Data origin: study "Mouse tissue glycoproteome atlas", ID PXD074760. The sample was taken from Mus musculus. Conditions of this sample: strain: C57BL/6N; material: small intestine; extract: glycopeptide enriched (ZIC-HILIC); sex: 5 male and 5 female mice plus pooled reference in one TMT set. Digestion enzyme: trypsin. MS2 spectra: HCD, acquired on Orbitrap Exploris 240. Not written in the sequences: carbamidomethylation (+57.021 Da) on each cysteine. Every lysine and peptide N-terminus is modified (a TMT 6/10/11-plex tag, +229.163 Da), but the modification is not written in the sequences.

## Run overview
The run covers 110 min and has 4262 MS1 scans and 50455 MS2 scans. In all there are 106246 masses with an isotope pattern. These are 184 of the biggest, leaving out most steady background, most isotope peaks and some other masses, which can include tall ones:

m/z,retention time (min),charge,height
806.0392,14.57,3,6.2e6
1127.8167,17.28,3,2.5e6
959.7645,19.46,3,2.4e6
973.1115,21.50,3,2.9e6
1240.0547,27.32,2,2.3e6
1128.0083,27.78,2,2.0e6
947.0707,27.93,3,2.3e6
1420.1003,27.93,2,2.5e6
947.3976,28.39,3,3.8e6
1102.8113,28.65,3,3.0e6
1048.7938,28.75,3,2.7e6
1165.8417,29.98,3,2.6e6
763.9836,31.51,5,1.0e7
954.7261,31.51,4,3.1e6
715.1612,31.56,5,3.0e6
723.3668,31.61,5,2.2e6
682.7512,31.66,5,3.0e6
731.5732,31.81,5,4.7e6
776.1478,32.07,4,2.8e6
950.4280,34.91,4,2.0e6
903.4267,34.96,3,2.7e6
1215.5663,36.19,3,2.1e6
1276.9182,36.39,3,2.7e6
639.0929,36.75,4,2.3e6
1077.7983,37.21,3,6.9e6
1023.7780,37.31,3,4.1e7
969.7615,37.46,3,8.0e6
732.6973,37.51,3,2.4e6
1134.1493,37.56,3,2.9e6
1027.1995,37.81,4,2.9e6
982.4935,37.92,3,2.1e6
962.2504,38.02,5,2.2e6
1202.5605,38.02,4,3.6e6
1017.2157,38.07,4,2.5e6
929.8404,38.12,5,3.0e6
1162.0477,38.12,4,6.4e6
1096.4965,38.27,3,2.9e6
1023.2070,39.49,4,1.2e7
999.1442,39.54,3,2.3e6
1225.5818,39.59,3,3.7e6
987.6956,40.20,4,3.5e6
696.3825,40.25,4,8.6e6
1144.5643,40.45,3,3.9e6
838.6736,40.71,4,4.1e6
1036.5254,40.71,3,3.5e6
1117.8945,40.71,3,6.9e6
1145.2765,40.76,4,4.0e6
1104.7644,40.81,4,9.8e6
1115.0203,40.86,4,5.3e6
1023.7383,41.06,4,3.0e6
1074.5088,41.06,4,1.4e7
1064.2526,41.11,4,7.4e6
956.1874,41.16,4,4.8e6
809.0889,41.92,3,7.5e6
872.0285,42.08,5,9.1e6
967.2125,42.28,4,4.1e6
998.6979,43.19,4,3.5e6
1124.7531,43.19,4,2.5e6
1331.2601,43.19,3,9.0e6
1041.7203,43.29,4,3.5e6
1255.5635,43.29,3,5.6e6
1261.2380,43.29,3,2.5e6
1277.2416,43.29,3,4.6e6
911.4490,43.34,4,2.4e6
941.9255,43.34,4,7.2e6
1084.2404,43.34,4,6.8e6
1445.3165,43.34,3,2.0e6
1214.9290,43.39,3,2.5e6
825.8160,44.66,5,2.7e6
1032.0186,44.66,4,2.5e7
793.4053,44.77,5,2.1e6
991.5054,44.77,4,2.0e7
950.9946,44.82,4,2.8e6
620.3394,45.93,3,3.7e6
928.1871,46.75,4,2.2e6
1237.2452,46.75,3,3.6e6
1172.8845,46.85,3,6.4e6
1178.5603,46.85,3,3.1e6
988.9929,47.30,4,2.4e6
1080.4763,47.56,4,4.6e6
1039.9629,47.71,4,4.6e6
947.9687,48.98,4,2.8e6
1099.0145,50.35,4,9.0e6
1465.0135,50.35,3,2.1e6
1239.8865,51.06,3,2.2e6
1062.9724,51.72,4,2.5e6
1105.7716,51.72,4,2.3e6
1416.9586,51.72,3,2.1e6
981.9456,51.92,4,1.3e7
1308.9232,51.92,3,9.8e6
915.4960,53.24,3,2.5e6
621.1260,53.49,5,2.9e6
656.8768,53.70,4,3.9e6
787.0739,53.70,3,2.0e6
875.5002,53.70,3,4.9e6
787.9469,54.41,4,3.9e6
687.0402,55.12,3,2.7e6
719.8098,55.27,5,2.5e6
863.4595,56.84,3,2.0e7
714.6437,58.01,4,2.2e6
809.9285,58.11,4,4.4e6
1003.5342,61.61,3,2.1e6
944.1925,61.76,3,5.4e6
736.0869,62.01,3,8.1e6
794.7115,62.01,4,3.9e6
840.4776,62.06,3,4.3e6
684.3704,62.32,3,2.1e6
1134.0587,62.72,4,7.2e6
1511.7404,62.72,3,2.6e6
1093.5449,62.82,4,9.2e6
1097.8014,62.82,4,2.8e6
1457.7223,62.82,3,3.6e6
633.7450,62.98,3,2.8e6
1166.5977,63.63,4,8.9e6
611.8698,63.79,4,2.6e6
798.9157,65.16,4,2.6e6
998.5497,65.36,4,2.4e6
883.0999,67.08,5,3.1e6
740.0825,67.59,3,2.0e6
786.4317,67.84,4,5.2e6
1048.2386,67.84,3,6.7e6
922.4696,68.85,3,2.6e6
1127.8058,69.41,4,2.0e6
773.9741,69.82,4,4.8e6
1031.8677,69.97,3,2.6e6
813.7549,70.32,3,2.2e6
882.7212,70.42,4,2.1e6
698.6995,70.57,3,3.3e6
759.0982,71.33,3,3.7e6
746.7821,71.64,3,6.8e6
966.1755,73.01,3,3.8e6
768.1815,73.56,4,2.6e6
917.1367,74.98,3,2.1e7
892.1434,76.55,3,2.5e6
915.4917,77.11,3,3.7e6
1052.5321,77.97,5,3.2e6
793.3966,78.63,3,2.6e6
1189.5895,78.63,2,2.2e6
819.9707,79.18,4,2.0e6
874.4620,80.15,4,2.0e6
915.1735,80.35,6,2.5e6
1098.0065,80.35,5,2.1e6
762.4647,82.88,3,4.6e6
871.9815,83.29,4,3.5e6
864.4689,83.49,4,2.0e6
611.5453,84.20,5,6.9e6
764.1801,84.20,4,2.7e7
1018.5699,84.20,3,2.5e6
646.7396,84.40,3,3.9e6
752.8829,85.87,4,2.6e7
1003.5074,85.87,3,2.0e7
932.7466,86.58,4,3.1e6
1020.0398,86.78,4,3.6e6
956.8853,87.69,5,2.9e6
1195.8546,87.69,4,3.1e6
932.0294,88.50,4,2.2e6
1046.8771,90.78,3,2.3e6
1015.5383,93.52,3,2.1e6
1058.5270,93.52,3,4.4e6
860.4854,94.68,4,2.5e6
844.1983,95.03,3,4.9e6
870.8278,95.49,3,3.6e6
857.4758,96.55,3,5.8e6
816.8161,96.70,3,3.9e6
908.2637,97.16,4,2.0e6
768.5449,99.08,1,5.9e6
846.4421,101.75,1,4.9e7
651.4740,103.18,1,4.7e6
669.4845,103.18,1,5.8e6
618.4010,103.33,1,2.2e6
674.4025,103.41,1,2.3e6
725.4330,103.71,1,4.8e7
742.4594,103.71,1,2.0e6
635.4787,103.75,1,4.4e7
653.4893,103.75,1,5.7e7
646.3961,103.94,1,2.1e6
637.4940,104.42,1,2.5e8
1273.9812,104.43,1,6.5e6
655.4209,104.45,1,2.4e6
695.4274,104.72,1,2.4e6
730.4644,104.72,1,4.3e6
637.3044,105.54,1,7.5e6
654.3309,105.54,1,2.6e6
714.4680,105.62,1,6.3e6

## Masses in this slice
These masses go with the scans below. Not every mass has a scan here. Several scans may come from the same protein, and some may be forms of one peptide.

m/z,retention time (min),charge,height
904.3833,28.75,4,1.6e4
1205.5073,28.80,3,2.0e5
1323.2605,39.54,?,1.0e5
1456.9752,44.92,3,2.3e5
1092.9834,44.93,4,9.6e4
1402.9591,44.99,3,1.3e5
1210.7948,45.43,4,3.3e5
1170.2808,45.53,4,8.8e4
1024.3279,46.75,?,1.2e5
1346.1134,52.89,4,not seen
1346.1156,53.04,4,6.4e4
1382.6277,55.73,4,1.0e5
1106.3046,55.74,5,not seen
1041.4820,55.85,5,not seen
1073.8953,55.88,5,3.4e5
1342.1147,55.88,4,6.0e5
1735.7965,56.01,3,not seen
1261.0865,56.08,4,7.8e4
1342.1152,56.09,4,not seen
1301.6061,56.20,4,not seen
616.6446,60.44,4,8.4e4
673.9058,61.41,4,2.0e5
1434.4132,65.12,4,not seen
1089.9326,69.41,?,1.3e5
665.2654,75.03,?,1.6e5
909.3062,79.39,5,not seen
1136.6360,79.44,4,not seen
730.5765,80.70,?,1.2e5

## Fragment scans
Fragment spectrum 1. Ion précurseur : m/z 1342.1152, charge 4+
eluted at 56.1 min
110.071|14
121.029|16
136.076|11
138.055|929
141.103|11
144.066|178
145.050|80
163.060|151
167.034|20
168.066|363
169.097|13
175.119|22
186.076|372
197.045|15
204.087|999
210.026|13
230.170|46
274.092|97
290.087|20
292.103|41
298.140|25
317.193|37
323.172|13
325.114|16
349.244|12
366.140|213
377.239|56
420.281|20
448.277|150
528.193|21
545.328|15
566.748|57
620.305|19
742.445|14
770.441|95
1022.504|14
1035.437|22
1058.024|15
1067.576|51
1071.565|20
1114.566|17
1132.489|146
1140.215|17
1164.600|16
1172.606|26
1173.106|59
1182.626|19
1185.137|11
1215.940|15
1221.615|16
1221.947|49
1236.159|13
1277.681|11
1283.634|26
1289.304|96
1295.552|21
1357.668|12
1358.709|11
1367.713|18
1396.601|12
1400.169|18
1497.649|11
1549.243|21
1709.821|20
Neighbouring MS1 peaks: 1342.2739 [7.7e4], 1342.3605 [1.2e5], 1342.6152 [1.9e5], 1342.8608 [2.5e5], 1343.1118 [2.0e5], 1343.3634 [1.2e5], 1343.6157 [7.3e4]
Call: FAPPQPAEPWSSVKNATTYPPMCSQDAAR plus an N-glycan near 1703 Da; its composition is open
Reliability: strong, 90%
Protein: Carboxylesterase 1F (Ces1f, Q91WU0)
Fragment ions: Y immonium at 136.076, HexNAc fragment oxonium at 138.055, internal-AP-CO at 141.103, HexNAc fragment oxonium at 144.066, HexNAc-2H2O oxonium at 168.066, internal-AP at 169.097, y1 at 175.119, HexNAc-H2O oxonium at 186.076, HexNAc oxonium at 204.087, cleaved tag at 230.170, internal-PAE at 298.140, y3 at 317.193, internal-PPQ at 323.172, a1 at 349.244, HexHexNAc oxonium at 366.140, b1 at 377.239, a2 at 420.281, b2 at 448.277, Hex2HexNAc oxonium at 528.193, b3 at 545.328, y10²⁺ at 566.748, internal-PPQPAE at 620.305, a5 at 742.445, b5 at 770.441, y9 at 1035.437, b8 at 1067.576, y10 at 1132.489, Y0³⁺ at 1221.615, Y0³⁺ 13C at 1221.947, Y1³⁺ at 1289.304, y11 at 1295.552, y12 at 1396.601, y13 at 1497.649

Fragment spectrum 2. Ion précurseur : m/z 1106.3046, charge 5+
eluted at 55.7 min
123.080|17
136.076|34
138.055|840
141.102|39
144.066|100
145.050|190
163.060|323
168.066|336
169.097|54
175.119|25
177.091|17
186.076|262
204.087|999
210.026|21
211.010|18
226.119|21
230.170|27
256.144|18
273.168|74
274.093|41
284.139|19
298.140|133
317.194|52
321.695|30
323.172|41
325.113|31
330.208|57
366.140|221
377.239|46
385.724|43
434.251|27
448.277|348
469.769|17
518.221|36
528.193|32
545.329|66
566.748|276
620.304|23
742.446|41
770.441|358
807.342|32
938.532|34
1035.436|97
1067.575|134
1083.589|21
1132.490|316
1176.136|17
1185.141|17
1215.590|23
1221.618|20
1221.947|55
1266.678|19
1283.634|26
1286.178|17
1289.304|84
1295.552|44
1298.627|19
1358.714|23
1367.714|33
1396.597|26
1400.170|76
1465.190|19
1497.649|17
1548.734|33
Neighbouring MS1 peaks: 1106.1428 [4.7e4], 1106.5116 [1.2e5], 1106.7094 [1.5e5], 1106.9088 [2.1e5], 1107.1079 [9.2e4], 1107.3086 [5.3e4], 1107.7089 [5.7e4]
Call: FAPPQPAEPWSSVKNATTYPPMCSQDAAR with an N-glycan of about 1865 Da, composition not settled
Reliability: strong, 90%
Protein: Carboxylesterase 1F (Ces1f, Q91WU0)
Fragment ions: Y immonium at 136.076, HexNAc fragment oxonium at 138.055, internal-AP-CO at 141.102, HexNAc fragment oxonium at 144.066, HexNAc-2H2O oxonium at 168.066, internal-AP at 169.097, y1 at 175.119, HexNAc-H2O oxonium at 186.076, HexNAc oxonium at 204.087, internal-PQ at 226.119, cleaved tag at 230.170, internal-PW-CO at 256.144, internal-PW at 284.139, internal-PAE at 298.140, y3 at 317.194, internal-PPQ at 323.172, HexHexNAc oxonium at 366.140, b1 at 377.239, b2 at 448.277, y9²⁺ at 518.221, Hex2HexNAc oxonium at 528.193, b3 at 545.329, y10²⁺ at 566.748, internal-PPQPAE at 620.304, a5 at 742.446, b5 at 770.441, y7 at 807.342, b7 at 938.532, y9 at 1035.436, b8 at 1067.575, b16²⁺ at 1083.589, y10 at 1132.490, b18-NH3²⁺ at 1176.136, Y0³⁺ at 1221.618, Y0³⁺ 13C at 1221.947, Y1³⁺ at 1289.304, y11 at 1295.552, y21²⁺ at 1298.627, y12 at 1396.597, y13 at 1497.649

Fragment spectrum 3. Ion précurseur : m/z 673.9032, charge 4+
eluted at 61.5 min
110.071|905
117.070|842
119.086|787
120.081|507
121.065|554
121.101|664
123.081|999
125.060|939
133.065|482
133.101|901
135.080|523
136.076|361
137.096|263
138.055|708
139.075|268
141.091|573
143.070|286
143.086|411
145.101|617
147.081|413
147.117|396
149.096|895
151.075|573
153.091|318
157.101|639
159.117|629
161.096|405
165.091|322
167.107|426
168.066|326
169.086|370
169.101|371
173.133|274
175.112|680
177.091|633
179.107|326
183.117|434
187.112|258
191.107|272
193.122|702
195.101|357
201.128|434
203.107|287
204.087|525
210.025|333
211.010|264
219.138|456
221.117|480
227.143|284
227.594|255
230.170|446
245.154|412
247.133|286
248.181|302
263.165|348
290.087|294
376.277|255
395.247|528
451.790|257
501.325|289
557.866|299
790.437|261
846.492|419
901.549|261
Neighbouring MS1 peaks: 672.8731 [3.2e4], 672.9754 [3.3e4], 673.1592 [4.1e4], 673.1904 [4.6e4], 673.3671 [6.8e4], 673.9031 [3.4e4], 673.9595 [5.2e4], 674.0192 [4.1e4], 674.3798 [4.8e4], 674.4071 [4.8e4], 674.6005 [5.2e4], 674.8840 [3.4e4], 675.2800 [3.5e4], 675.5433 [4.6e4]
Call: SKDIVLVAYCALGSQRPK
Reliability: strong, 90%
Protein: Aldo-keto reductase family 1, member C19 (Akr1c19, G3X9Y6)
Fragment ions: Y immonium at 136.076, cleaved tag at 230.170, y1 at 376.277, b3²⁺ at 395.247, b4²⁺ at 451.790, b5²⁺ at 501.325, b6²⁺ at 557.866, y6 at 901.549

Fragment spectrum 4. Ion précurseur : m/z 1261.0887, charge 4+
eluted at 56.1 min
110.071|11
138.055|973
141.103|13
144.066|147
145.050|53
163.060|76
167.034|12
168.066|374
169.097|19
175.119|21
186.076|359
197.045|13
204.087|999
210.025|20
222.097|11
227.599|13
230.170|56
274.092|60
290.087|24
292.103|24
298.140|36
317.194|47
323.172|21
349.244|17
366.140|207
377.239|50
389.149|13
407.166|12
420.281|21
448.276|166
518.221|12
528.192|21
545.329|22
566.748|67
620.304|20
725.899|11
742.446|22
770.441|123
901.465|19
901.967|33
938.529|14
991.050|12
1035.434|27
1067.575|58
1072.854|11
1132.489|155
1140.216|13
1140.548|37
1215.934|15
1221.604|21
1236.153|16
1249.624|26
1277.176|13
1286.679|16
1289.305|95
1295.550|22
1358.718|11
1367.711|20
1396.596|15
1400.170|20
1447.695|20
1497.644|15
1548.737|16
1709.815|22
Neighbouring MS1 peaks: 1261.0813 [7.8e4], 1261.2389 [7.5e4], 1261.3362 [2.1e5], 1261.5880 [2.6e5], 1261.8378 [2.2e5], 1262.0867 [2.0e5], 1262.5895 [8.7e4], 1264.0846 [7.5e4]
Call: FAPPQPAEPWSSVKNATTYPPMCSQDAAR plus an N-glycan near 1379 Da; its composition is open
Reliability: strong, 90%
Protein: Carboxylesterase 1F (Ces1f, Q91WU0)
Fragment ions: HexNAc fragment oxonium at 138.055, internal-AP-CO at 141.103, HexNAc fragment oxonium at 144.066, HexNAc-2H2O oxonium at 168.066, internal-AP at 169.097, y1 at 175.119, HexNAc-H2O oxonium at 186.076, HexNAc oxonium at 204.087, cleaved tag at 230.170, internal-PAE at 298.140, y3 at 317.194, internal-PPQ at 323.172, a1 at 349.244, HexHexNAc oxonium at 366.140, b1 at 377.239, a2 at 420.281, b2 at 448.276, y9²⁺ at 518.221, Hex2HexNAc oxonium at 528.192, b3 at 545.329, y10²⁺ at 566.748, internal-PPQPAE at 620.304, a5 at 742.446, b5 at 770.441, b7 at 938.529, b14²⁺ at 991.050, y9 at 1035.434, b8 at 1067.575, y10 at 1132.489, Y0³⁺ at 1221.604, Y1³⁺ at 1289.305, y11 at 1295.550, y12 at 1396.596, y13 at 1497.644

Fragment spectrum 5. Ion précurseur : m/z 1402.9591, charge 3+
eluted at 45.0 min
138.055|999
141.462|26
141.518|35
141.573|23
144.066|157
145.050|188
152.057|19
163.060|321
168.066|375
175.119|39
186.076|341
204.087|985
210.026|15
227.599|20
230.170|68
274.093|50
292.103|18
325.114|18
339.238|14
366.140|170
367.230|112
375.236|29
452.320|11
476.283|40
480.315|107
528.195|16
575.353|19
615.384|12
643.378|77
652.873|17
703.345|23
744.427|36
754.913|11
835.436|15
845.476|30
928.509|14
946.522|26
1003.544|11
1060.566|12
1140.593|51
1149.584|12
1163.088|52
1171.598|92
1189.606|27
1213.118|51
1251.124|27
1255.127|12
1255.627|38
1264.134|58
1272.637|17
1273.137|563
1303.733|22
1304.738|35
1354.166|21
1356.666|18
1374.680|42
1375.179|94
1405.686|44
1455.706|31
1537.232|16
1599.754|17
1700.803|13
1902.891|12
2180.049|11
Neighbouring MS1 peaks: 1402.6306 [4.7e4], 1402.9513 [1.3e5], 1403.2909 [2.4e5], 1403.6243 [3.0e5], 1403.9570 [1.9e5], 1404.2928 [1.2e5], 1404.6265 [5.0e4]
Call: HLYTTTGGETDFTNVTSLR with an N-glycan of about 1865 Da, composition not settled
Reliability: strong, 90%
Protein: Sortilin (Sort1, Q6PHU5)
Fragment ions: HexNAc fragment oxonium at 138.055, HexNAc fragment oxonium at 144.066, HexNAc-2H2O oxonium at 168.066, y1 at 175.119, HexNAc-H2O oxonium at 186.076, HexNAc oxonium at 204.087, cleaved tag at 230.170, a1 at 339.238, HexHexNAc oxonium at 366.140, b1 at 367.230, y3 at 375.236, a2 at 452.320, y4 at 476.283, b2 at 480.315, Hex2HexNAc oxonium at 528.195, y5 at 575.353, a3 at 615.384, b3 at 643.378, b11²⁺ at 703.345, b4 at 744.427, b5 at 845.476, b6-H2O at 928.509, b6 at 946.522, b7 at 1003.544, b8 at 1060.566, b9-H2O at 1171.598, b9 at 1189.606, b10-H2O at 1272.637, Y1²⁺ at 1273.137, Y2²⁺ at 1374.680, Y2²⁺ 13C at 1375.179, b11 at 1405.686, Y3²⁺ at 1455.706

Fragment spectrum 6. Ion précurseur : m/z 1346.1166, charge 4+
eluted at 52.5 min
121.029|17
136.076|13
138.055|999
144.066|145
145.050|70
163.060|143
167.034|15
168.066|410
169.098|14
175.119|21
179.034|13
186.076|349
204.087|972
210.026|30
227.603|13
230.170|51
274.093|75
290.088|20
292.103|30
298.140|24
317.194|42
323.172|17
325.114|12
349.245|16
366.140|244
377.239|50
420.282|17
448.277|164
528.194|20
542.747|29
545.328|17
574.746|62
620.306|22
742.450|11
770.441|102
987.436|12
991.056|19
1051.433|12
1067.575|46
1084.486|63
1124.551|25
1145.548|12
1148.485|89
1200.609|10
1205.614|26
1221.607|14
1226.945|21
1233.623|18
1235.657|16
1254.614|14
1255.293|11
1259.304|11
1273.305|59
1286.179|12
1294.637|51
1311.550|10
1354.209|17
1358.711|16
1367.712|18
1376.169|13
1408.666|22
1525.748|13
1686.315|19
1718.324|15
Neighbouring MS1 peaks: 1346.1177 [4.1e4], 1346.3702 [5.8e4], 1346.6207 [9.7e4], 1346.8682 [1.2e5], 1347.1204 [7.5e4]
Call: FAPPQPAEPWSSVKNATTYPPM[Oxidation]CSQDAAR carrying about 1703 Da of N-glycan of unsettled composition
Reliability: strong, 90%
Protein: Carboxylesterase 1F (Ces1f, Q91WU0)
Fragment ions: Y immonium at 136.076, HexNAc fragment oxonium at 138.055, HexNAc fragment oxonium at 144.066, HexNAc-2H2O oxonium at 168.066, internal-AP at 169.098, y1 at 175.119, HexNAc-H2O oxonium at 186.076, HexNAc oxonium at 204.087, cleaved tag at 230.170, internal-PAE at 298.140, y3 at 317.194, internal-PPQ at 323.172, a1 at 349.245, HexHexNAc oxonium at 366.140, b1 at 377.239, a2 at 420.282, b2 at 448.277, Hex2HexNAc oxonium at 528.194, y10-CH4SO²⁺ at 542.747, b3 at 545.328, y10²⁺ at 574.746, internal-PPQPAE at 620.306, a5 at 742.450, b5 at 770.441, y9-CH4SO at 987.436, b14²⁺ at 991.056, y9 at 1051.433, b8 at 1067.575, y10-CH4SO at 1084.486, y10 at 1148.485, Y0³⁺ at 1226.945, Y1³⁺ at 1294.637, y11 at 1311.550, b21-H2O²⁺ at 1354.209

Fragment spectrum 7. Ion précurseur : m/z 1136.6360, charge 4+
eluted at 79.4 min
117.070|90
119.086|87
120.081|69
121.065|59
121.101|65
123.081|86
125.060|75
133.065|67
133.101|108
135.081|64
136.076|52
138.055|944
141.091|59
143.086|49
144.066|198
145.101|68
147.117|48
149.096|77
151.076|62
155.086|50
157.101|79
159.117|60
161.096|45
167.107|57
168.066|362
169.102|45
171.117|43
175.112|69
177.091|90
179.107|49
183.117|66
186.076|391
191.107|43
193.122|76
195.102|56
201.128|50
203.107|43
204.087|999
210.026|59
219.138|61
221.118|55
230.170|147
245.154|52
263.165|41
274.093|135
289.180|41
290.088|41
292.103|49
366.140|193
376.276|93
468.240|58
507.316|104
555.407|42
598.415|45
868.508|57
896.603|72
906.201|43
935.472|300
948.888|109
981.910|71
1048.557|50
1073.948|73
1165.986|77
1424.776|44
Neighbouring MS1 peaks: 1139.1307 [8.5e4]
Call: GIVVLAQSYKENEIKENIQVFEFELPSEDMK
Reliability: strong, 90%
Protein: Aldo-keto reductase family 1, member C19 (Akr1c19, G3X9Y6)
Fragment ions: F immonium at 120.081, Y immonium at 136.076, cleaved tag at 230.170, y1 at 376.276, y6²⁺ at 468.240, y2 at 507.316, b4 at 598.415, b17³⁺ at 868.508, b18³⁺ at 906.201, y6 at 935.472, b19³⁺ at 948.888, b20³⁺ at 981.910, y7 at 1048.557, b22³⁺ at 1073.948, b24³⁺ at 1165.986

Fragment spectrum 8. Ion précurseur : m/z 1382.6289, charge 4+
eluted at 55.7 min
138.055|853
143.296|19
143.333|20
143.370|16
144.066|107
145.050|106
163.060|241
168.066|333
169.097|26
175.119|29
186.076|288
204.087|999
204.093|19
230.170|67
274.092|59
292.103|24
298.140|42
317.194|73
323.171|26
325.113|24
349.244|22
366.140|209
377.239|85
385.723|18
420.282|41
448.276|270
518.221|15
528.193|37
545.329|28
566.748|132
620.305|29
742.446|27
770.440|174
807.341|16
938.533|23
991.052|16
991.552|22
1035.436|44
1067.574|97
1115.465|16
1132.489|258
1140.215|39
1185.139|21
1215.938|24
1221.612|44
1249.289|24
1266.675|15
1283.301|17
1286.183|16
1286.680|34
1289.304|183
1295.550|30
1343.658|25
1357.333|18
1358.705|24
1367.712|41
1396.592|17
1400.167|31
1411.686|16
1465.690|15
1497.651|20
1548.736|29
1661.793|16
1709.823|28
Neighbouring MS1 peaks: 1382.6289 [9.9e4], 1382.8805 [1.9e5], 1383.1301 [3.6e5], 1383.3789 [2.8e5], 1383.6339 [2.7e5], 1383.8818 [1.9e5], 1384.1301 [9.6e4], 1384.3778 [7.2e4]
Call: FAPPQPAEPWSSVKNATTYPPMCSQDAAR, glycosylated (about 1865 Da of glycan, composition uncertain)
Reliability: strong, 90%
Protein: Carboxylesterase 1F (Ces1f, Q91WU0)
Fragment ions: HexNAc fragment oxonium at 138.055, HexNAc fragment oxonium at 144.066, HexNAc-2H2O oxonium at 168.066, internal-AP at 169.097, y1 at 175.119, HexNAc-H2O oxonium at 186.076, HexNAc oxonium at 204.087, cleaved tag at 230.170, internal-PAE at 298.140, y3 at 317.194, internal-PPQ at 323.171, a1 at 349.244, HexHexNAc oxonium at 366.140, b1 at 377.239, a2 at 420.282, b2 at 448.276, y9²⁺ at 518.221, Hex2HexNAc oxonium at 528.193, b3 at 545.329, y10²⁺ at 566.748, internal-PPQPAE at 620.305, a5 at 742.446, b5 at 770.440, y7 at 807.341, b7 at 938.533, b14²⁺ at 991.052, b14²⁺ 13C at 991.552, y9 at 1035.436, b8 at 1067.574, y10-NH3 at 1115.465, y10 at 1132.489, Y0³⁺ at 1221.612, Y1³⁺ at 1289.304, y11 at 1295.550, y12 at 1396.592, y13 at 1497.651

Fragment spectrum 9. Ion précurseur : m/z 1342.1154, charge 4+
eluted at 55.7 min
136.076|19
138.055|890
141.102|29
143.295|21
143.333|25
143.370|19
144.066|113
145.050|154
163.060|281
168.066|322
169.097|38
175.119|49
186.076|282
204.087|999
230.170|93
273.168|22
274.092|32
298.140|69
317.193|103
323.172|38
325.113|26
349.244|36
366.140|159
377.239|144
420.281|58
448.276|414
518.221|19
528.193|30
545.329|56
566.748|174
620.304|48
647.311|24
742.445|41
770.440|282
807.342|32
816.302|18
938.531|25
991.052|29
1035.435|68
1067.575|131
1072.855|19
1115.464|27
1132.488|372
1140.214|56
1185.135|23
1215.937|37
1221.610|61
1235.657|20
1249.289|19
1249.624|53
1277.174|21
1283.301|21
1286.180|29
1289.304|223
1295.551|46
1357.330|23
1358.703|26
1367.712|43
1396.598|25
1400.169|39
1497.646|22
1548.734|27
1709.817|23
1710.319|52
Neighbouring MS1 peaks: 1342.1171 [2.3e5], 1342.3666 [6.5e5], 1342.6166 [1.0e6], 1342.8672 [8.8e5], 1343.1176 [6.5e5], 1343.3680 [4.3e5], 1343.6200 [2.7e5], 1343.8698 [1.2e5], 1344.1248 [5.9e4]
Call: FAPPQPAEPWSSVKNATTYPPMCSQDAAR carrying about 1703 Da of N-glycan of unsettled composition
Reliability: strong, 90%
Protein: Carboxylesterase 1F (Ces1f, Q91WU0)
Fragment ions: Y immonium at 136.076, HexNAc fragment oxonium at 138.055, internal-AP-CO at 141.102, HexNAc fragment oxonium at 144.066, HexNAc-2H2O oxonium at 168.066, internal-AP at 169.097, y1 at 175.119, HexNAc-H2O oxonium at 186.076, HexNAc oxonium at 204.087, cleaved tag at 230.170, internal-PAE at 298.140, y3 at 317.193, internal-PPQ at 323.172, a1 at 349.244, HexHexNAc oxonium at 366.140, b1 at 377.239, a2 at 420.281, b2 at 448.276, y9²⁺ at 518.221, Hex2HexNAc oxonium at 528.193, b3 at 545.329, y10²⁺ at 566.748, internal-PPQPAE at 620.304, y6 at 647.311, a5 at 742.445, b5 at 770.440, y7 at 807.342, b7 at 938.531, b14²⁺ at 991.052, y9 at 1035.435, b8 at 1067.575, y10-NH3 at 1115.464, y10 at 1132.488, Y0³⁺ at 1221.610, Y1³⁺ at 1289.304, y11 at 1295.551, y12 at 1396.598, y13 at 1497.646

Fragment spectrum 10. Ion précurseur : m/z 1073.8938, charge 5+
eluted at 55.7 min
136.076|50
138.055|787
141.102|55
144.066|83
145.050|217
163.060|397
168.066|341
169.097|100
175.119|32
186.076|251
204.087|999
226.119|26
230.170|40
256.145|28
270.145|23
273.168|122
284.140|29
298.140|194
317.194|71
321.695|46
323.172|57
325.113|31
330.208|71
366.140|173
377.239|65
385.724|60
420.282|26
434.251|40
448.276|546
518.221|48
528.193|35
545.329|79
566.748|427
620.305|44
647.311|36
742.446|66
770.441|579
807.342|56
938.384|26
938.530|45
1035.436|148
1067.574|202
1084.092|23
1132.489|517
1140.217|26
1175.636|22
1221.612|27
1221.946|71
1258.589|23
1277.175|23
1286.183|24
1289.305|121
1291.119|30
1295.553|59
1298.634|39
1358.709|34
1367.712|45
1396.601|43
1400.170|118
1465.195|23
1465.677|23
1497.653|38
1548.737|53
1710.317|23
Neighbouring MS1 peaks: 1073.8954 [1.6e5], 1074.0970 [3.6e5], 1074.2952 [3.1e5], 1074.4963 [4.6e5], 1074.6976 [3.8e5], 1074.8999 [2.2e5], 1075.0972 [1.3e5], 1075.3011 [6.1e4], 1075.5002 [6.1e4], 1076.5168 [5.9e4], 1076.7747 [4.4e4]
Call: FAPPQPAEPWSSVKNATTYPPMCSQDAAR with an N-glycan of about 1703 Da, composition not settled
Reliability: strong, 90%
Protein: Carboxylesterase 1F (Ces1f, Q91WU0)
Fragment ions: Y immonium at 136.076, HexNAc fragment oxonium at 138.055, internal-AP-CO at 141.102, HexNAc fragment oxonium at 144.066, HexNAc-2H2O oxonium at 168.066, internal-AP at 169.097, y1 at 175.119, HexNAc-H2O oxonium at 186.076, HexNAc oxonium at 204.087, internal-PQ at 226.119, cleaved tag at 230.170, internal-PW-CO at 256.145, internal-PW at 284.140, internal-PAE at 298.140, y3 at 317.194, internal-PPQ at 323.172, HexHexNAc oxonium at 366.140, b1 at 377.239, a2 at 420.282, b2 at 448.276, y9²⁺ at 518.221, Hex2HexNAc oxonium at 528.193, b3 at 545.329, y10²⁺ at 566.748, internal-PPQPAE at 620.305, y6 at 647.311, a5 at 742.446, b5 at 770.441, y7 at 807.342, y8 at 938.384, b7 at 938.530, y9 at 1035.436, b8 at 1067.574, y10 at 1132.489, b18-H2O²⁺ at 1175.636, Y0³⁺ at 1221.612, Y0³⁺ 13C at 1221.946, Y1³⁺ at 1289.305, y11 at 1295.553, y21²⁺ at 1298.634, y12 at 1396.601, y13 at 1497.653

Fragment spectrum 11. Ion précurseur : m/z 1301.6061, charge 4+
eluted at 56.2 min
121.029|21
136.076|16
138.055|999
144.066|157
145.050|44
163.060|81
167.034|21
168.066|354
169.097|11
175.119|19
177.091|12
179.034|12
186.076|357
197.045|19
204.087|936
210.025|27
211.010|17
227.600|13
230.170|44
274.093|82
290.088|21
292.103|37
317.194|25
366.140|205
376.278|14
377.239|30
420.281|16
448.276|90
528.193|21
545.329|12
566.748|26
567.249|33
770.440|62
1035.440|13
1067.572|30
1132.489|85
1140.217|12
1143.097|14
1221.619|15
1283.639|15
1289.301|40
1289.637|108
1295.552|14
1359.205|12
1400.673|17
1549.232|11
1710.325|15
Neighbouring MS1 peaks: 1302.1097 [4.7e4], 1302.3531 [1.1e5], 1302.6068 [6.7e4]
Call: FAPPQPAEPWSSVKNATTYPPMCSQDAAR carrying about 1541 Da of N-glycan of unsettled composition
Reliability: strong, 90%
Protein: Carboxylesterase 1F (Ces1f, Q91WU0)
Fragment ions: Y immonium at 136.076, HexNAc fragment oxonium at 138.055, HexNAc fragment oxonium at 144.066, HexNAc-2H2O oxonium at 168.066, internal-AP at 169.097, y1 at 175.119, HexNAc-H2O oxonium at 186.076, HexNAc oxonium at 204.087, cleaved tag at 230.170, y3 at 317.194, HexHexNAc oxonium at 366.140, b1 at 377.239, a2 at 420.281, b2 at 448.276, Hex2HexNAc oxonium at 528.193, b3 at 545.329, y10²⁺ at 566.748, y10²⁺ 13C at 567.249, b5 at 770.440, y9 at 1035.440, b8 at 1067.572, y10 at 1132.489, Y0³⁺ at 1221.619, Y1³⁺ at 1289.301, Y1³⁺ 13C at 1289.637, y11 at 1295.552

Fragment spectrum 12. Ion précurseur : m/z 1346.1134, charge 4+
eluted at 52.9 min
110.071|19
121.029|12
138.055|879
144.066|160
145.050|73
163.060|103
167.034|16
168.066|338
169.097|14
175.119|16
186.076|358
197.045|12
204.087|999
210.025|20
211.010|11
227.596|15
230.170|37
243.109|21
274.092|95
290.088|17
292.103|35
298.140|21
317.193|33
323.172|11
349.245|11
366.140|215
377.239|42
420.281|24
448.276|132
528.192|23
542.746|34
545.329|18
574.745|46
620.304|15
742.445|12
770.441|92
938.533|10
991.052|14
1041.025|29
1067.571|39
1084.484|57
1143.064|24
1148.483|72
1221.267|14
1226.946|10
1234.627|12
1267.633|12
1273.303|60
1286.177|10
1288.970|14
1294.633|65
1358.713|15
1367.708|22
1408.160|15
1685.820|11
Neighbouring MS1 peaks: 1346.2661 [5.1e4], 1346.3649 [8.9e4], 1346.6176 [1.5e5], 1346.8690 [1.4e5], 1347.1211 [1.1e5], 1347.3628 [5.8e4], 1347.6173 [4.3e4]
Call: FAPPQPAEPWSSVKNATTYPPM[Oxidation]CSQDAAR carrying about 1703 Da of N-glycan of unsettled composition
Reliability: strong, 90%
Protein: Carboxylesterase 1F (Ces1f, Q91WU0)
Fragment ions: HexNAc fragment oxonium at 138.055, HexNAc fragment oxonium at 144.066, HexNAc-2H2O oxonium at 168.066, internal-AP at 169.097, y1 at 175.119, HexNAc-H2O oxonium at 186.076, HexNAc oxonium at 204.087, cleaved tag at 230.170, internal-PAE at 298.140, y3 at 317.193, internal-PPQ at 323.172, a1 at 349.245, HexHexNAc oxonium at 366.140, b1 at 377.239, a2 at 420.281, b2 at 448.276, Hex2HexNAc oxonium at 528.192, y10-CH4SO²⁺ at 542.746, b3 at 545.329, y10²⁺ at 574.745, internal-PPQPAE at 620.304, a5 at 742.445, b5 at 770.441, b7 at 938.533, b14²⁺ at 991.052, b8 at 1067.571, y10-CH4SO at 1084.484, y10 at 1148.483, Y0³⁺ at 1226.946, Y1³⁺ at 1294.633

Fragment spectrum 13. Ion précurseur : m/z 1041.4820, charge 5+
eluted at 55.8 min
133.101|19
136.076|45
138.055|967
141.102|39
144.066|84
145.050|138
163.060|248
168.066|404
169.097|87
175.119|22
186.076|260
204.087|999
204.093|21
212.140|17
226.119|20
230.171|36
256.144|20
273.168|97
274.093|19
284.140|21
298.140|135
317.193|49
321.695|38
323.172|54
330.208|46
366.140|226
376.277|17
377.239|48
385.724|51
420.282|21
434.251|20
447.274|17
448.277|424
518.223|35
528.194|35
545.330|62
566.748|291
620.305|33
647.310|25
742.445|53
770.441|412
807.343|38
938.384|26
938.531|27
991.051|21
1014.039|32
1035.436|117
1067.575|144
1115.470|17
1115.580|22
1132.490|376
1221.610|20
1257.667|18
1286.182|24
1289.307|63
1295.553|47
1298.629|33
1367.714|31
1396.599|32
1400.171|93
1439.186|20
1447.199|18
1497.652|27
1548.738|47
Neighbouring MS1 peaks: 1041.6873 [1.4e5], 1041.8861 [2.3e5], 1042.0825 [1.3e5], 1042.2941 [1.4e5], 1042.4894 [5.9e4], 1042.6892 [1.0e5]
Call: FAPPQPAEPWSSVKNATTYPPMCSQDAAR plus an N-glycan near 1541 Da; its composition is open
Reliability: strong, 90%
Protein: Carboxylesterase 1F (Ces1f, Q91WU0)
Fragment ions: Y immonium at 136.076, HexNAc fragment oxonium at 138.055, internal-AP-CO at 141.102, HexNAc fragment oxonium at 144.066, HexNAc-2H2O oxonium at 168.066, internal-AP at 169.097, y1 at 175.119, HexNAc-H2O oxonium at 186.076, HexNAc oxonium at 204.087, internal-PQ at 226.119, cleaved tag at 230.171, internal-PW-CO at 256.144, internal-PW at 284.140, internal-PAE at 298.140, y3 at 317.193, internal-PPQ at 323.172, HexHexNAc oxonium at 366.140, b1 at 377.239, a2 at 420.282, b2 at 448.277, y9²⁺ at 518.223, Hex2HexNAc oxonium at 528.194, b3 at 545.330, y10²⁺ at 566.748, internal-PPQPAE at 620.305, y6 at 647.310, a5 at 742.445, b5 at 770.441, y7 at 807.343, y8 at 938.384, b7 at 938.531, b14²⁺ at 991.051, y9 at 1035.436, b8 at 1067.575, y10-NH3 at 1115.470, y10 at 1132.490, Y0³⁺ at 1221.610, b19-NH3²⁺ at 1257.667, Y1³⁺ at 1289.307, y11 at 1295.553, y21²⁺ at 1298.629, y12 at 1396.599, y24²⁺ at 1447.199, y13 at 1497.652

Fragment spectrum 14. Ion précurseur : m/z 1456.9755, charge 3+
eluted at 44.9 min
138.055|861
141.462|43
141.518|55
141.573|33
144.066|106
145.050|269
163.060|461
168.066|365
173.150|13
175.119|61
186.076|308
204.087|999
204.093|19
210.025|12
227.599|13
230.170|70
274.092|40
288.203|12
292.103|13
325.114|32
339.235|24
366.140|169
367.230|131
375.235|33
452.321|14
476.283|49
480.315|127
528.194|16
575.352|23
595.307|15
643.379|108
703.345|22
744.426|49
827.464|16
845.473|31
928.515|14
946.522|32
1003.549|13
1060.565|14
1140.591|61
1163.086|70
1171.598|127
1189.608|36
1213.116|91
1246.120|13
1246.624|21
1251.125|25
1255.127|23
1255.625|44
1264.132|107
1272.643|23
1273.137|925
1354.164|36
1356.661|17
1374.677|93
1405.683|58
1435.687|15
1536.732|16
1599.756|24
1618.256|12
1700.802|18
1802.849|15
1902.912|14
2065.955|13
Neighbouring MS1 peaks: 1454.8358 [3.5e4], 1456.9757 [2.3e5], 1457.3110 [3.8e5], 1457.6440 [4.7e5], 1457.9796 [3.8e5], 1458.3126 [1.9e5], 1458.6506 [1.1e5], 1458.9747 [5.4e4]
Call: HLYTTTGGETDFTNVTSLR carrying about 2027 Da of N-glycan of unsettled composition
Reliability: strong, 90%
Protein: Sortilin (Sort1, Q6PHU5)
Fragment ions: HexNAc fragment oxonium at 138.055, HexNAc fragment oxonium at 144.066, HexNAc-2H2O oxonium at 168.066, y1 at 175.119, HexNAc-H2O oxonium at 186.076, HexNAc oxonium at 204.087, cleaved tag at 230.170, y2 at 288.203, a1 at 339.235, HexHexNAc oxonium at 366.140, b1 at 367.230, y3 at 375.235, a2 at 452.321, y4 at 476.283, b2 at 480.315, Hex2HexNAc oxonium at 528.194, y5 at 575.352, b9²⁺ at 595.307, b3 at 643.379, b11²⁺ at 703.345, b4 at 744.426, b5-H2O at 827.464, b5 at 845.473, b6-H2O at 928.515, b6 at 946.522, b7 at 1003.549, b8 at 1060.565, b9-H2O at 1171.598, b9 at 1189.608, b10-H2O at 1272.643, Y1²⁺ at 1273.137, Y2²⁺ at 1374.677, b11 at 1405.683, Y4²⁺ at 1536.732

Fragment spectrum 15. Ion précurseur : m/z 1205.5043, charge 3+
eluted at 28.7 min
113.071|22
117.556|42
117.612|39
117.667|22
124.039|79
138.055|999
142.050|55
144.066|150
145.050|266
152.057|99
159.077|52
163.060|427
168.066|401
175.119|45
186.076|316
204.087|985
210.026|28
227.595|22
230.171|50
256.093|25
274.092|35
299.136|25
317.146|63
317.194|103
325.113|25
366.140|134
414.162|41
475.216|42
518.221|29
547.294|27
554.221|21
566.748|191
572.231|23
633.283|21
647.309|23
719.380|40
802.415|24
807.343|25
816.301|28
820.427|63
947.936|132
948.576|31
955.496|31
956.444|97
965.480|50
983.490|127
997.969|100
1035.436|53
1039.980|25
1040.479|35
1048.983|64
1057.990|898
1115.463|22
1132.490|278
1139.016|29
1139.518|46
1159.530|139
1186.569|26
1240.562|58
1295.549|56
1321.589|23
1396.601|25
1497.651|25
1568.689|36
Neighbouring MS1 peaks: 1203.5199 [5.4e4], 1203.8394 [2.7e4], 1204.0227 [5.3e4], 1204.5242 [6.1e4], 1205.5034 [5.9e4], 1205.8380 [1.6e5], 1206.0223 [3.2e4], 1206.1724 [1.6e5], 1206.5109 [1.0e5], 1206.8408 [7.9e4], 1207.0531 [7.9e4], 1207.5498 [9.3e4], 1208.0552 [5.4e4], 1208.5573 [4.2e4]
Call: NATTYPPMCSQDAAR with an N-glycan of about 1703 Da, composition not settled
Reliability: strong, 90%
Protein: Carboxylesterase 1F (Ces1f, Q91WU0)
Fragment ions: HexNAc fragment oxonium at 138.055, HexNAc fragment oxonium at 144.066, HexNAc-2H2O oxonium at 168.066, y1 at 175.119, HexNAc-H2O oxonium at 186.076, HexNAc oxonium at 204.087, cleaved tag at 230.171, y3 at 317.194, HexHexNAc oxonium at 366.140, y9²⁺ at 518.221, y10²⁺ at 566.748, y6 at 647.309, y7 at 807.343, Y0²⁺ at 956.444, y9 at 1035.436, Y1²⁺ at 1057.990, y10-NH3 at 1115.463, y10 at 1132.490, Y2²⁺ at 1159.530, Y3²⁺ at 1240.562, y11 at 1295.549, Y4²⁺ at 1321.589, y12 at 1396.601, y13 at 1497.651, y14 at 1568.689

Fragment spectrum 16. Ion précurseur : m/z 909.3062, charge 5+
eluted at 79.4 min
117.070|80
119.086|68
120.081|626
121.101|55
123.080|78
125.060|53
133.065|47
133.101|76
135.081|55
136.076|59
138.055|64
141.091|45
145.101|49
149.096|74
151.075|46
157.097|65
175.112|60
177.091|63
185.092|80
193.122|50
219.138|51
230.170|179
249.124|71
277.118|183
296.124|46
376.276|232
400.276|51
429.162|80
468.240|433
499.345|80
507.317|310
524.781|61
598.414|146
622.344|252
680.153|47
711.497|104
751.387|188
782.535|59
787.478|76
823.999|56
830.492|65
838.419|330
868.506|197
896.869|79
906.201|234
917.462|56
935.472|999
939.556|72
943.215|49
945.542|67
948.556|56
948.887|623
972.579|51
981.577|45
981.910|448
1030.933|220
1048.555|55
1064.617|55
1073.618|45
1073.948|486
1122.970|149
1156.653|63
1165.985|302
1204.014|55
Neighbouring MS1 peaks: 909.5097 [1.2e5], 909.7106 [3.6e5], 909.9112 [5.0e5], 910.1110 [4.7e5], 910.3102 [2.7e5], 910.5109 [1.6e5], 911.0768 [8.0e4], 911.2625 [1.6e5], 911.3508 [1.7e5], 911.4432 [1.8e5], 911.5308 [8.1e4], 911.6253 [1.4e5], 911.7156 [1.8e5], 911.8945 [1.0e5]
Call: no reliable match

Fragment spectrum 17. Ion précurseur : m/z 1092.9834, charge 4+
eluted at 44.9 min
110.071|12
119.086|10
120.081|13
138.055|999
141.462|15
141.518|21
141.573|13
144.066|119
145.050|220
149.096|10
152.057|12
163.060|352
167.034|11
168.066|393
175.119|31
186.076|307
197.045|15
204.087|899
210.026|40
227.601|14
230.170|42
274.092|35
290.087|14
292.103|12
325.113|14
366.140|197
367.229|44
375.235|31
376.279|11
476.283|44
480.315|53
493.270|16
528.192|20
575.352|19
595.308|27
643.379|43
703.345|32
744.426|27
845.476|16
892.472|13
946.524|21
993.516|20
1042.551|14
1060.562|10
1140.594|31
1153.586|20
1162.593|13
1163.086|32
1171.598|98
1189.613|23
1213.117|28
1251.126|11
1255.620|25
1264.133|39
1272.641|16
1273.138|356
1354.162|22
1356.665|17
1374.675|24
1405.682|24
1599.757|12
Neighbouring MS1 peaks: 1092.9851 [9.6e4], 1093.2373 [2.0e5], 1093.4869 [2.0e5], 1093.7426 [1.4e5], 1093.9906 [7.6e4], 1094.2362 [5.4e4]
Call: HLYTTTGGETDFTNVTSLR with an N-glycan of about 2027 Da, composition not settled
Reliability: strong, 90%
Protein: Sortilin (Sort1, Q6PHU5)
Fragment ions: H immonium at 110.071, F immonium at 120.081, HexNAc fragment oxonium at 138.055, HexNAc fragment oxonium at 144.066, HexNAc-2H2O oxonium at 168.066, y1 at 175.119, HexNAc-H2O oxonium at 186.076, HexNAc oxonium at 204.087, cleaved tag at 230.170, HexHexNAc oxonium at 366.140, b1 at 367.229, y3 at 375.235, y4 at 476.283, b2 at 480.315, b7-H2O²⁺ at 493.270, Hex2HexNAc oxonium at 528.192, y5 at 575.352, b9²⁺ at 595.308, b3 at 643.379, b11²⁺ at 703.345, b4 at 744.426, b5 at 845.476, b6 at 946.524, b8-H2O at 1042.551, b8 at 1060.562, y10 at 1153.586, b9-H2O at 1171.598, b9 at 1189.613, b10-H2O at 1272.641, Y1²⁺ at 1273.138, Y2²⁺ at 1374.675, b11 at 1405.682

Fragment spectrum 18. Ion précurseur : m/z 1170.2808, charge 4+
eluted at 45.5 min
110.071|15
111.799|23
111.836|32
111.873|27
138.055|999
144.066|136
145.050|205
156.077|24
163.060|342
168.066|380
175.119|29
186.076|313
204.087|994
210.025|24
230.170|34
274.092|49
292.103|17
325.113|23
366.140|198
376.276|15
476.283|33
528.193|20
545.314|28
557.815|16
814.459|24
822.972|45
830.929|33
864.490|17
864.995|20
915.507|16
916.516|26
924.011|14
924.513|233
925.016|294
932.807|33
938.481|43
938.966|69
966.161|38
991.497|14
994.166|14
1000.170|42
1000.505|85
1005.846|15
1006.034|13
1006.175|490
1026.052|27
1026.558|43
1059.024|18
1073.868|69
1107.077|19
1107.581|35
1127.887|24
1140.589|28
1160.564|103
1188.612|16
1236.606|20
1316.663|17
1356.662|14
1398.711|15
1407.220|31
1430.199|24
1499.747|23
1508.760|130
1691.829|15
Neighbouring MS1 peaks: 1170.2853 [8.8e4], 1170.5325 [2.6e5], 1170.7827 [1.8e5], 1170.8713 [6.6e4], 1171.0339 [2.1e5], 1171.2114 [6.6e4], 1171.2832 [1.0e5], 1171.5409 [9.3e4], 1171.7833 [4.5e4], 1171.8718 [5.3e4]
Call: SLDRHLYTTTGGETDFTNVTSLR plus an N-glycan near 1865 Da; its composition is open
Reliability: strong, 90%
Protein: Sortilin (Sort1, Q6PHU5)
Fragment ions: H immonium at 110.071, HexNAc fragment oxonium at 138.055, HexNAc fragment oxonium at 144.066, HexNAc-2H2O oxonium at 168.066, y1 at 175.119, HexNAc-H2O oxonium at 186.076, HexNAc oxonium at 204.087, cleaved tag at 230.170, HexHexNAc oxonium at 366.140, y4 at 476.283, Hex2HexNAc oxonium at 528.193, b3 at 545.314, b7²⁺ at 557.815, b13²⁺ at 830.929, Y0³⁺ at 938.481, b15²⁺ at 938.966, Y1³⁺ at 1006.175, Y2³⁺ at 1073.868, Y3³⁺ at 1127.887, b19-H2O²⁺ at 1160.564, Y0²⁺ at 1407.220, Y1²⁺ at 1508.760

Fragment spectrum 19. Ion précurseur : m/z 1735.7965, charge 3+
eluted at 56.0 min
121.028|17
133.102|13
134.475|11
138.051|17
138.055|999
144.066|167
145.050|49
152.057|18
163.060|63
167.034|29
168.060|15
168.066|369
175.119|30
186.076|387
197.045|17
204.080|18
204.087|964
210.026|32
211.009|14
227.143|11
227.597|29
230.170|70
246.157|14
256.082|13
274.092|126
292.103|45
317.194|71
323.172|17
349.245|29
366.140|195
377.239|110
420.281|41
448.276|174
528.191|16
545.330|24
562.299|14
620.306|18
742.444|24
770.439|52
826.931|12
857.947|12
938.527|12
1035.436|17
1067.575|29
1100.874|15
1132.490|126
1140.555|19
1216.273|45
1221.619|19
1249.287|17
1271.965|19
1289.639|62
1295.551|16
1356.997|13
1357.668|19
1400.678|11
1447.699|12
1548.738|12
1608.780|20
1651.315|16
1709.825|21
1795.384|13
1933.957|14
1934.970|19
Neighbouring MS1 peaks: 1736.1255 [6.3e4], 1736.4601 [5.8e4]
Call: FAPPQPAEPWSSVKNATTYPPMCSQDAAR with an N-glycan of about 1541 Da, composition not settled, taking the precursor as the M+2 isotope peak
Reliability: strong, 90%
Protein: Carboxylesterase 1F (Ces1f, Q91WU0)
Fragment ions: HexNAc fragment oxonium at 138.055, HexNAc fragment oxonium at 144.066, HexNAc-2H2O oxonium at 168.066, y1 at 175.119, HexNAc-H2O oxonium at 186.076, HexNAc oxonium at 204.087, cleaved tag at 230.170, y2 at 246.157, y3 at 317.194, internal-PPQ at 323.172, a1 at 349.245, HexHexNAc oxonium at 366.140, b1 at 377.239, a2 at 420.281, b2 at 448.276, Hex2HexNAc oxonium at 528.191, b3 at 545.330, internal-PPQPAE at 620.306, a5 at 742.444, b5 at 770.439, b7 at 938.527, y9 at 1035.436, b8 at 1067.575, y10 at 1132.490, Y0³⁺ at 1221.619, y11 at 1295.551, Y2³⁺ at 1356.997

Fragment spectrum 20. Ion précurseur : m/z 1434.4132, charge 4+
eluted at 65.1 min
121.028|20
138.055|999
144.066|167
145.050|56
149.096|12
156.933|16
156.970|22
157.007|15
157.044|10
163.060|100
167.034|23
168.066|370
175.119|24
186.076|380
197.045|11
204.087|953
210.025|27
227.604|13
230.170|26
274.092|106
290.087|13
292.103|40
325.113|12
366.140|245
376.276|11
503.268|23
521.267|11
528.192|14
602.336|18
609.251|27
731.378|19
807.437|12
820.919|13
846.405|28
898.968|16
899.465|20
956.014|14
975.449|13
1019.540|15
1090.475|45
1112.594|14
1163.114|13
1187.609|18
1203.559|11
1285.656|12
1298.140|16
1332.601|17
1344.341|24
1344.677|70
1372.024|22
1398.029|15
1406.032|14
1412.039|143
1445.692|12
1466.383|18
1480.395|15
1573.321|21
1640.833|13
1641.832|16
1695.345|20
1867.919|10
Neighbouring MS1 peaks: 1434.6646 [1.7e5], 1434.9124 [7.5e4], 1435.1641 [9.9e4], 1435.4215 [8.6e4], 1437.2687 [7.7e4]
Call: GSEVEDEDLELFNTSVQLRPPSTAPGPETAAFIER, glycosylated (about 1703 Da of glycan, composition uncertain), taking the precursor as the M+1 isotope peak
Reliability: strong, 90%
Protein: ER membrane protein complex subunit 10 (Emc10, Q3TAS6)
Fragment ions: HexNAc fragment oxonium at 138.055, HexNAc fragment oxonium at 144.066, HexNAc-2H2O oxonium at 168.066, y1 at 175.119, HexNAc-H2O oxonium at 186.076, HexNAc oxonium at 204.087, cleaved tag at 230.170, HexHexNAc oxonium at 366.140, b3 at 503.268, Hex2HexNAc oxonium at 528.192, b4 at 602.336, b5 at 731.378, y7 at 807.437, y16²⁺ at 820.919, b6 at 846.405, y17²⁺ at 898.968, y17²⁺ 13C at 899.465, b7 at 975.449, y19²⁺ at 1019.540, b8 at 1090.475, y21²⁺ at 1112.594, y22²⁺ at 1163.114, y11 at 1187.609, b9 at 1203.559, b10 at 1332.601, Y0³⁺ at 1344.341, Y0³⁺ 13C at 1344.677, Y1³⁺ at 1412.039, b11 at 1445.692, y16 at 1640.833, y30-H2O²⁺ at 1641.832

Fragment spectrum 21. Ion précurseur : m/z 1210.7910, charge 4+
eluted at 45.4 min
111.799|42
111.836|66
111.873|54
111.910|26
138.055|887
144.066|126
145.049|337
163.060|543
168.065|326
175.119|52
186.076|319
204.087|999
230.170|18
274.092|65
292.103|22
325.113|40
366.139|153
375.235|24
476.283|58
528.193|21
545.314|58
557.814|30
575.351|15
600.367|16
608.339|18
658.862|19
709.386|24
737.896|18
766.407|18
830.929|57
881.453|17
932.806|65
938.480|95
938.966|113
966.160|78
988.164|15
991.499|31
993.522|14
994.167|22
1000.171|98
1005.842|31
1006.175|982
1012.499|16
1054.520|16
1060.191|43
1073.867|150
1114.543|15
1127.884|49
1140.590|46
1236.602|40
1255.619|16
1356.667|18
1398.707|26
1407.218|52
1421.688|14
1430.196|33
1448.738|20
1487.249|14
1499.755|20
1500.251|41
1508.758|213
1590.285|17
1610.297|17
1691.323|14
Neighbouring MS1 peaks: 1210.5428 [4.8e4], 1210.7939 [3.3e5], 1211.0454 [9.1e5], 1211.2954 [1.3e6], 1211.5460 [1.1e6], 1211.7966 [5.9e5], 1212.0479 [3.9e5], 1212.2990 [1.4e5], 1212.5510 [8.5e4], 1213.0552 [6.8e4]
Call: SLDRHLYTTTGGETDFTNVTSLR, glycosylated (about 2027 Da of glycan, composition uncertain)
Reliability: strong, 90%
Protein: Sortilin (Sort1, Q6PHU5)
Fragment ions: HexNAc fragment oxonium at 138.055, HexNAc fragment oxonium at 144.066, HexNAc-2H2O oxonium at 168.065, y1 at 175.119, HexNAc-H2O oxonium at 186.076, HexNAc oxonium at 204.087, cleaved tag at 230.170, HexHexNAc oxonium at 366.139, y3 at 375.235, y4 at 476.283, Hex2HexNAc oxonium at 528.193, b3 at 545.314, b7²⁺ at 557.814, y5 at 575.351, b8²⁺ at 608.339, b9²⁺ at 658.862, b10²⁺ at 709.386, b11²⁺ at 737.896, b12²⁺ at 766.407, b13²⁺ at 830.929, b14²⁺ at 881.453, Y0³⁺ at 938.480, b15²⁺ at 938.966, Y1³⁺ at 1006.175, b16²⁺ at 1012.499, b17-NH3²⁺ at 1054.520, Y2³⁺ at 1073.867, Y3³⁺ at 1127.884, Y0²⁺ at 1407.218, Y1²⁺ at 1508.758, Y2²⁺ at 1610.297, Y3²⁺ at 1691.323

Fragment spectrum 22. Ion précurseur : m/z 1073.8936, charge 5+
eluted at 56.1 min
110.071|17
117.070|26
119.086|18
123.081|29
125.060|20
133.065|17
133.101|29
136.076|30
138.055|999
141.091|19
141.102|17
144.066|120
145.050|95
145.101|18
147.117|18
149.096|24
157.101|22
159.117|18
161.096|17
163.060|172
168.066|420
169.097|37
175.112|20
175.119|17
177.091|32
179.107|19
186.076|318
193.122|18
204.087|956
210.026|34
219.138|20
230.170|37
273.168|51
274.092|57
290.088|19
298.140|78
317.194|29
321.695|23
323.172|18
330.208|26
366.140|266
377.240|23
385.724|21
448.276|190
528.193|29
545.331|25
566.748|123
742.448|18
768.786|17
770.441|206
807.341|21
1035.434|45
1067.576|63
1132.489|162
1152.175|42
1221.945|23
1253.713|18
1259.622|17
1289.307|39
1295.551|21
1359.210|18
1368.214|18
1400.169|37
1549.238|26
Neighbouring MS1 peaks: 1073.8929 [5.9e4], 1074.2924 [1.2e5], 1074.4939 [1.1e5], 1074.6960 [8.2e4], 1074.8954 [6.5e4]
Call: not identified

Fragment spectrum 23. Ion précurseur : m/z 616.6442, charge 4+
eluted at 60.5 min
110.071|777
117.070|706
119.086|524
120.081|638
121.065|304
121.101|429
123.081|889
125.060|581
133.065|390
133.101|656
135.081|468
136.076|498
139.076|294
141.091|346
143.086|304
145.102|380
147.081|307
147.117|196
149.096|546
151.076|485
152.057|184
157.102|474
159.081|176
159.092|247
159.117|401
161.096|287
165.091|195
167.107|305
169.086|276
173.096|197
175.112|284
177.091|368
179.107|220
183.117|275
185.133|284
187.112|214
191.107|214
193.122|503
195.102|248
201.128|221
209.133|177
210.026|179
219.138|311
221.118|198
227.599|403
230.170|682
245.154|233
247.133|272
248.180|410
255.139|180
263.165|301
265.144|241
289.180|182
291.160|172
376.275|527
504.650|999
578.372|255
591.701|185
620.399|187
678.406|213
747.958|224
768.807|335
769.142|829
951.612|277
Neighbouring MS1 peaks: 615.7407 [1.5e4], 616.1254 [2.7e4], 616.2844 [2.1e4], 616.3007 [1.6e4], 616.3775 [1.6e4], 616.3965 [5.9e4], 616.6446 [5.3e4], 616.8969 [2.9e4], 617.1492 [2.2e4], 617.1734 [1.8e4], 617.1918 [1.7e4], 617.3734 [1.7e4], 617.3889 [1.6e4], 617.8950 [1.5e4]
Call: not identified

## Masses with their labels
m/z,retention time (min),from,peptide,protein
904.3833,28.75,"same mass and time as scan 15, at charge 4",NATTYPPMCSQDAAR carrying about 1703 Da of N-glycan of unsettled composition,Ces1f
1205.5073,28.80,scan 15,NATTYPPMCSQDAAR carrying about 1703 Da of N-glycan of unsettled composition,Ces1f
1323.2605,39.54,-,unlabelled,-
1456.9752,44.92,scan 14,HLYTTTGGETDFTNVTSLR carrying about 2027 Da of N-glycan of unsettled composition,Sort1
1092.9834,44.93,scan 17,"HLYTTTGGETDFTNVTSLR, glycosylated (about 2027 Da of glycan, composition uncertain)",Sort1
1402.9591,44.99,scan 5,HLYTTTGGETDFTNVTSLR plus an N-glycan near 1865 Da; its composition is open,Sort1
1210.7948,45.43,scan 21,SLDRHLYTTTGGETDFTNVTSLR plus an N-glycan near 2027 Da; its composition is open,Sort1
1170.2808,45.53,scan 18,"SLDRHLYTTTGGETDFTNVTSLR with an N-glycan of about 1865 Da, composition not settled",Sort1
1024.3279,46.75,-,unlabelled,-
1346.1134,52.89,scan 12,FAPPQPAEPWSSVKNATTYPPM[Oxidation]CSQDAAR carrying about 1703 Da of N-glycan of unsettled composition,Ces1f
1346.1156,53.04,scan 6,FAPPQPAEPWSSVKNATTYPPM[Oxidation]CSQDAAR carrying about 1703 Da of N-glycan of unsettled composition,Ces1f
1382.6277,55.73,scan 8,FAPPQPAEPWSSVKNATTYPPMCSQDAAR carrying about 1865 Da of N-glycan of unsettled composition,Ces1f
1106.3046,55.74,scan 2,"FAPPQPAEPWSSVKNATTYPPMCSQDAAR with an N-glycan of about 1865 Da, composition not settled",Ces1f
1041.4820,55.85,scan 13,"FAPPQPAEPWSSVKNATTYPPMCSQDAAR with an N-glycan of about 1541 Da, composition not settled",Ces1f
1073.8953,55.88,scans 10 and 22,"FAPPQPAEPWSSVKNATTYPPMCSQDAAR with an N-glycan of about 1703 Da, composition not settled",Ces1f
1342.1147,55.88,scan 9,FAPPQPAEPWSSVKNATTYPPMCSQDAAR carrying about 1703 Da of N-glycan of unsettled composition,Ces1f
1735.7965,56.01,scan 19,"FAPPQPAEPWSSVKNATTYPPMCSQDAAR, glycosylated (about 1541 Da of glycan, composition uncertain), taking the precursor as the M+2 isotope peak",Ces1f
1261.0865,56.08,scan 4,FAPPQPAEPWSSVKNATTYPPMCSQDAAR carrying about 1379 Da of N-glycan of unsettled composition,Ces1f
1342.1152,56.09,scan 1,FAPPQPAEPWSSVKNATTYPPMCSQDAAR plus an N-glycan near 1703 Da; its composition is open,Ces1f
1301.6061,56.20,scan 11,FAPPQPAEPWSSVKNATTYPPMCSQDAAR carrying about 1541 Da of N-glycan of unsettled composition,Ces1f
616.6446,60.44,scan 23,unlabelled,-
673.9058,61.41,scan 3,SKDIVLVAYCALGSQRPK,Akr1c19
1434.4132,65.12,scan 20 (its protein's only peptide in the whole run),"GSEVEDEDLELFNTSVQLRPPSTAPGPETAAFIER, glycosylated (about 1703 Da of glycan, composition uncertain), taking the precursor as the M+1 isotope peak",Emc10 (rests on one peptide)
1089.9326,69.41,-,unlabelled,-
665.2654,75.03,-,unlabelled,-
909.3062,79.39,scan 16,unlabelled,-
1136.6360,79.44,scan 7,GIVVLAQSYKENEIKENIQVFEFELPSEDMK,Akr1c19
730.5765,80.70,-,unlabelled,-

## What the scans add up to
- Scans 1, 2, 4, 6, 8, 9, 10, 11, 12, 13, 15 and 19: 2 peptides of Carboxylesterase 1F (Ces1f, Q91WU0). These scans cover residues 65-93 of its 561 residues.
- Scans 3 and 7: 2 peptides of Aldo-keto reductase family 1, member C19 (Akr1c19, G3X9Y6). These scans cover residues 208-225 and 264-294 of its 323 residues.
- Scans 5, 14, 17, 18 and 21: 2 peptides of Sortilin (Sort1, Q6PHU5). These scans cover residues 387-409 of its 825 residues.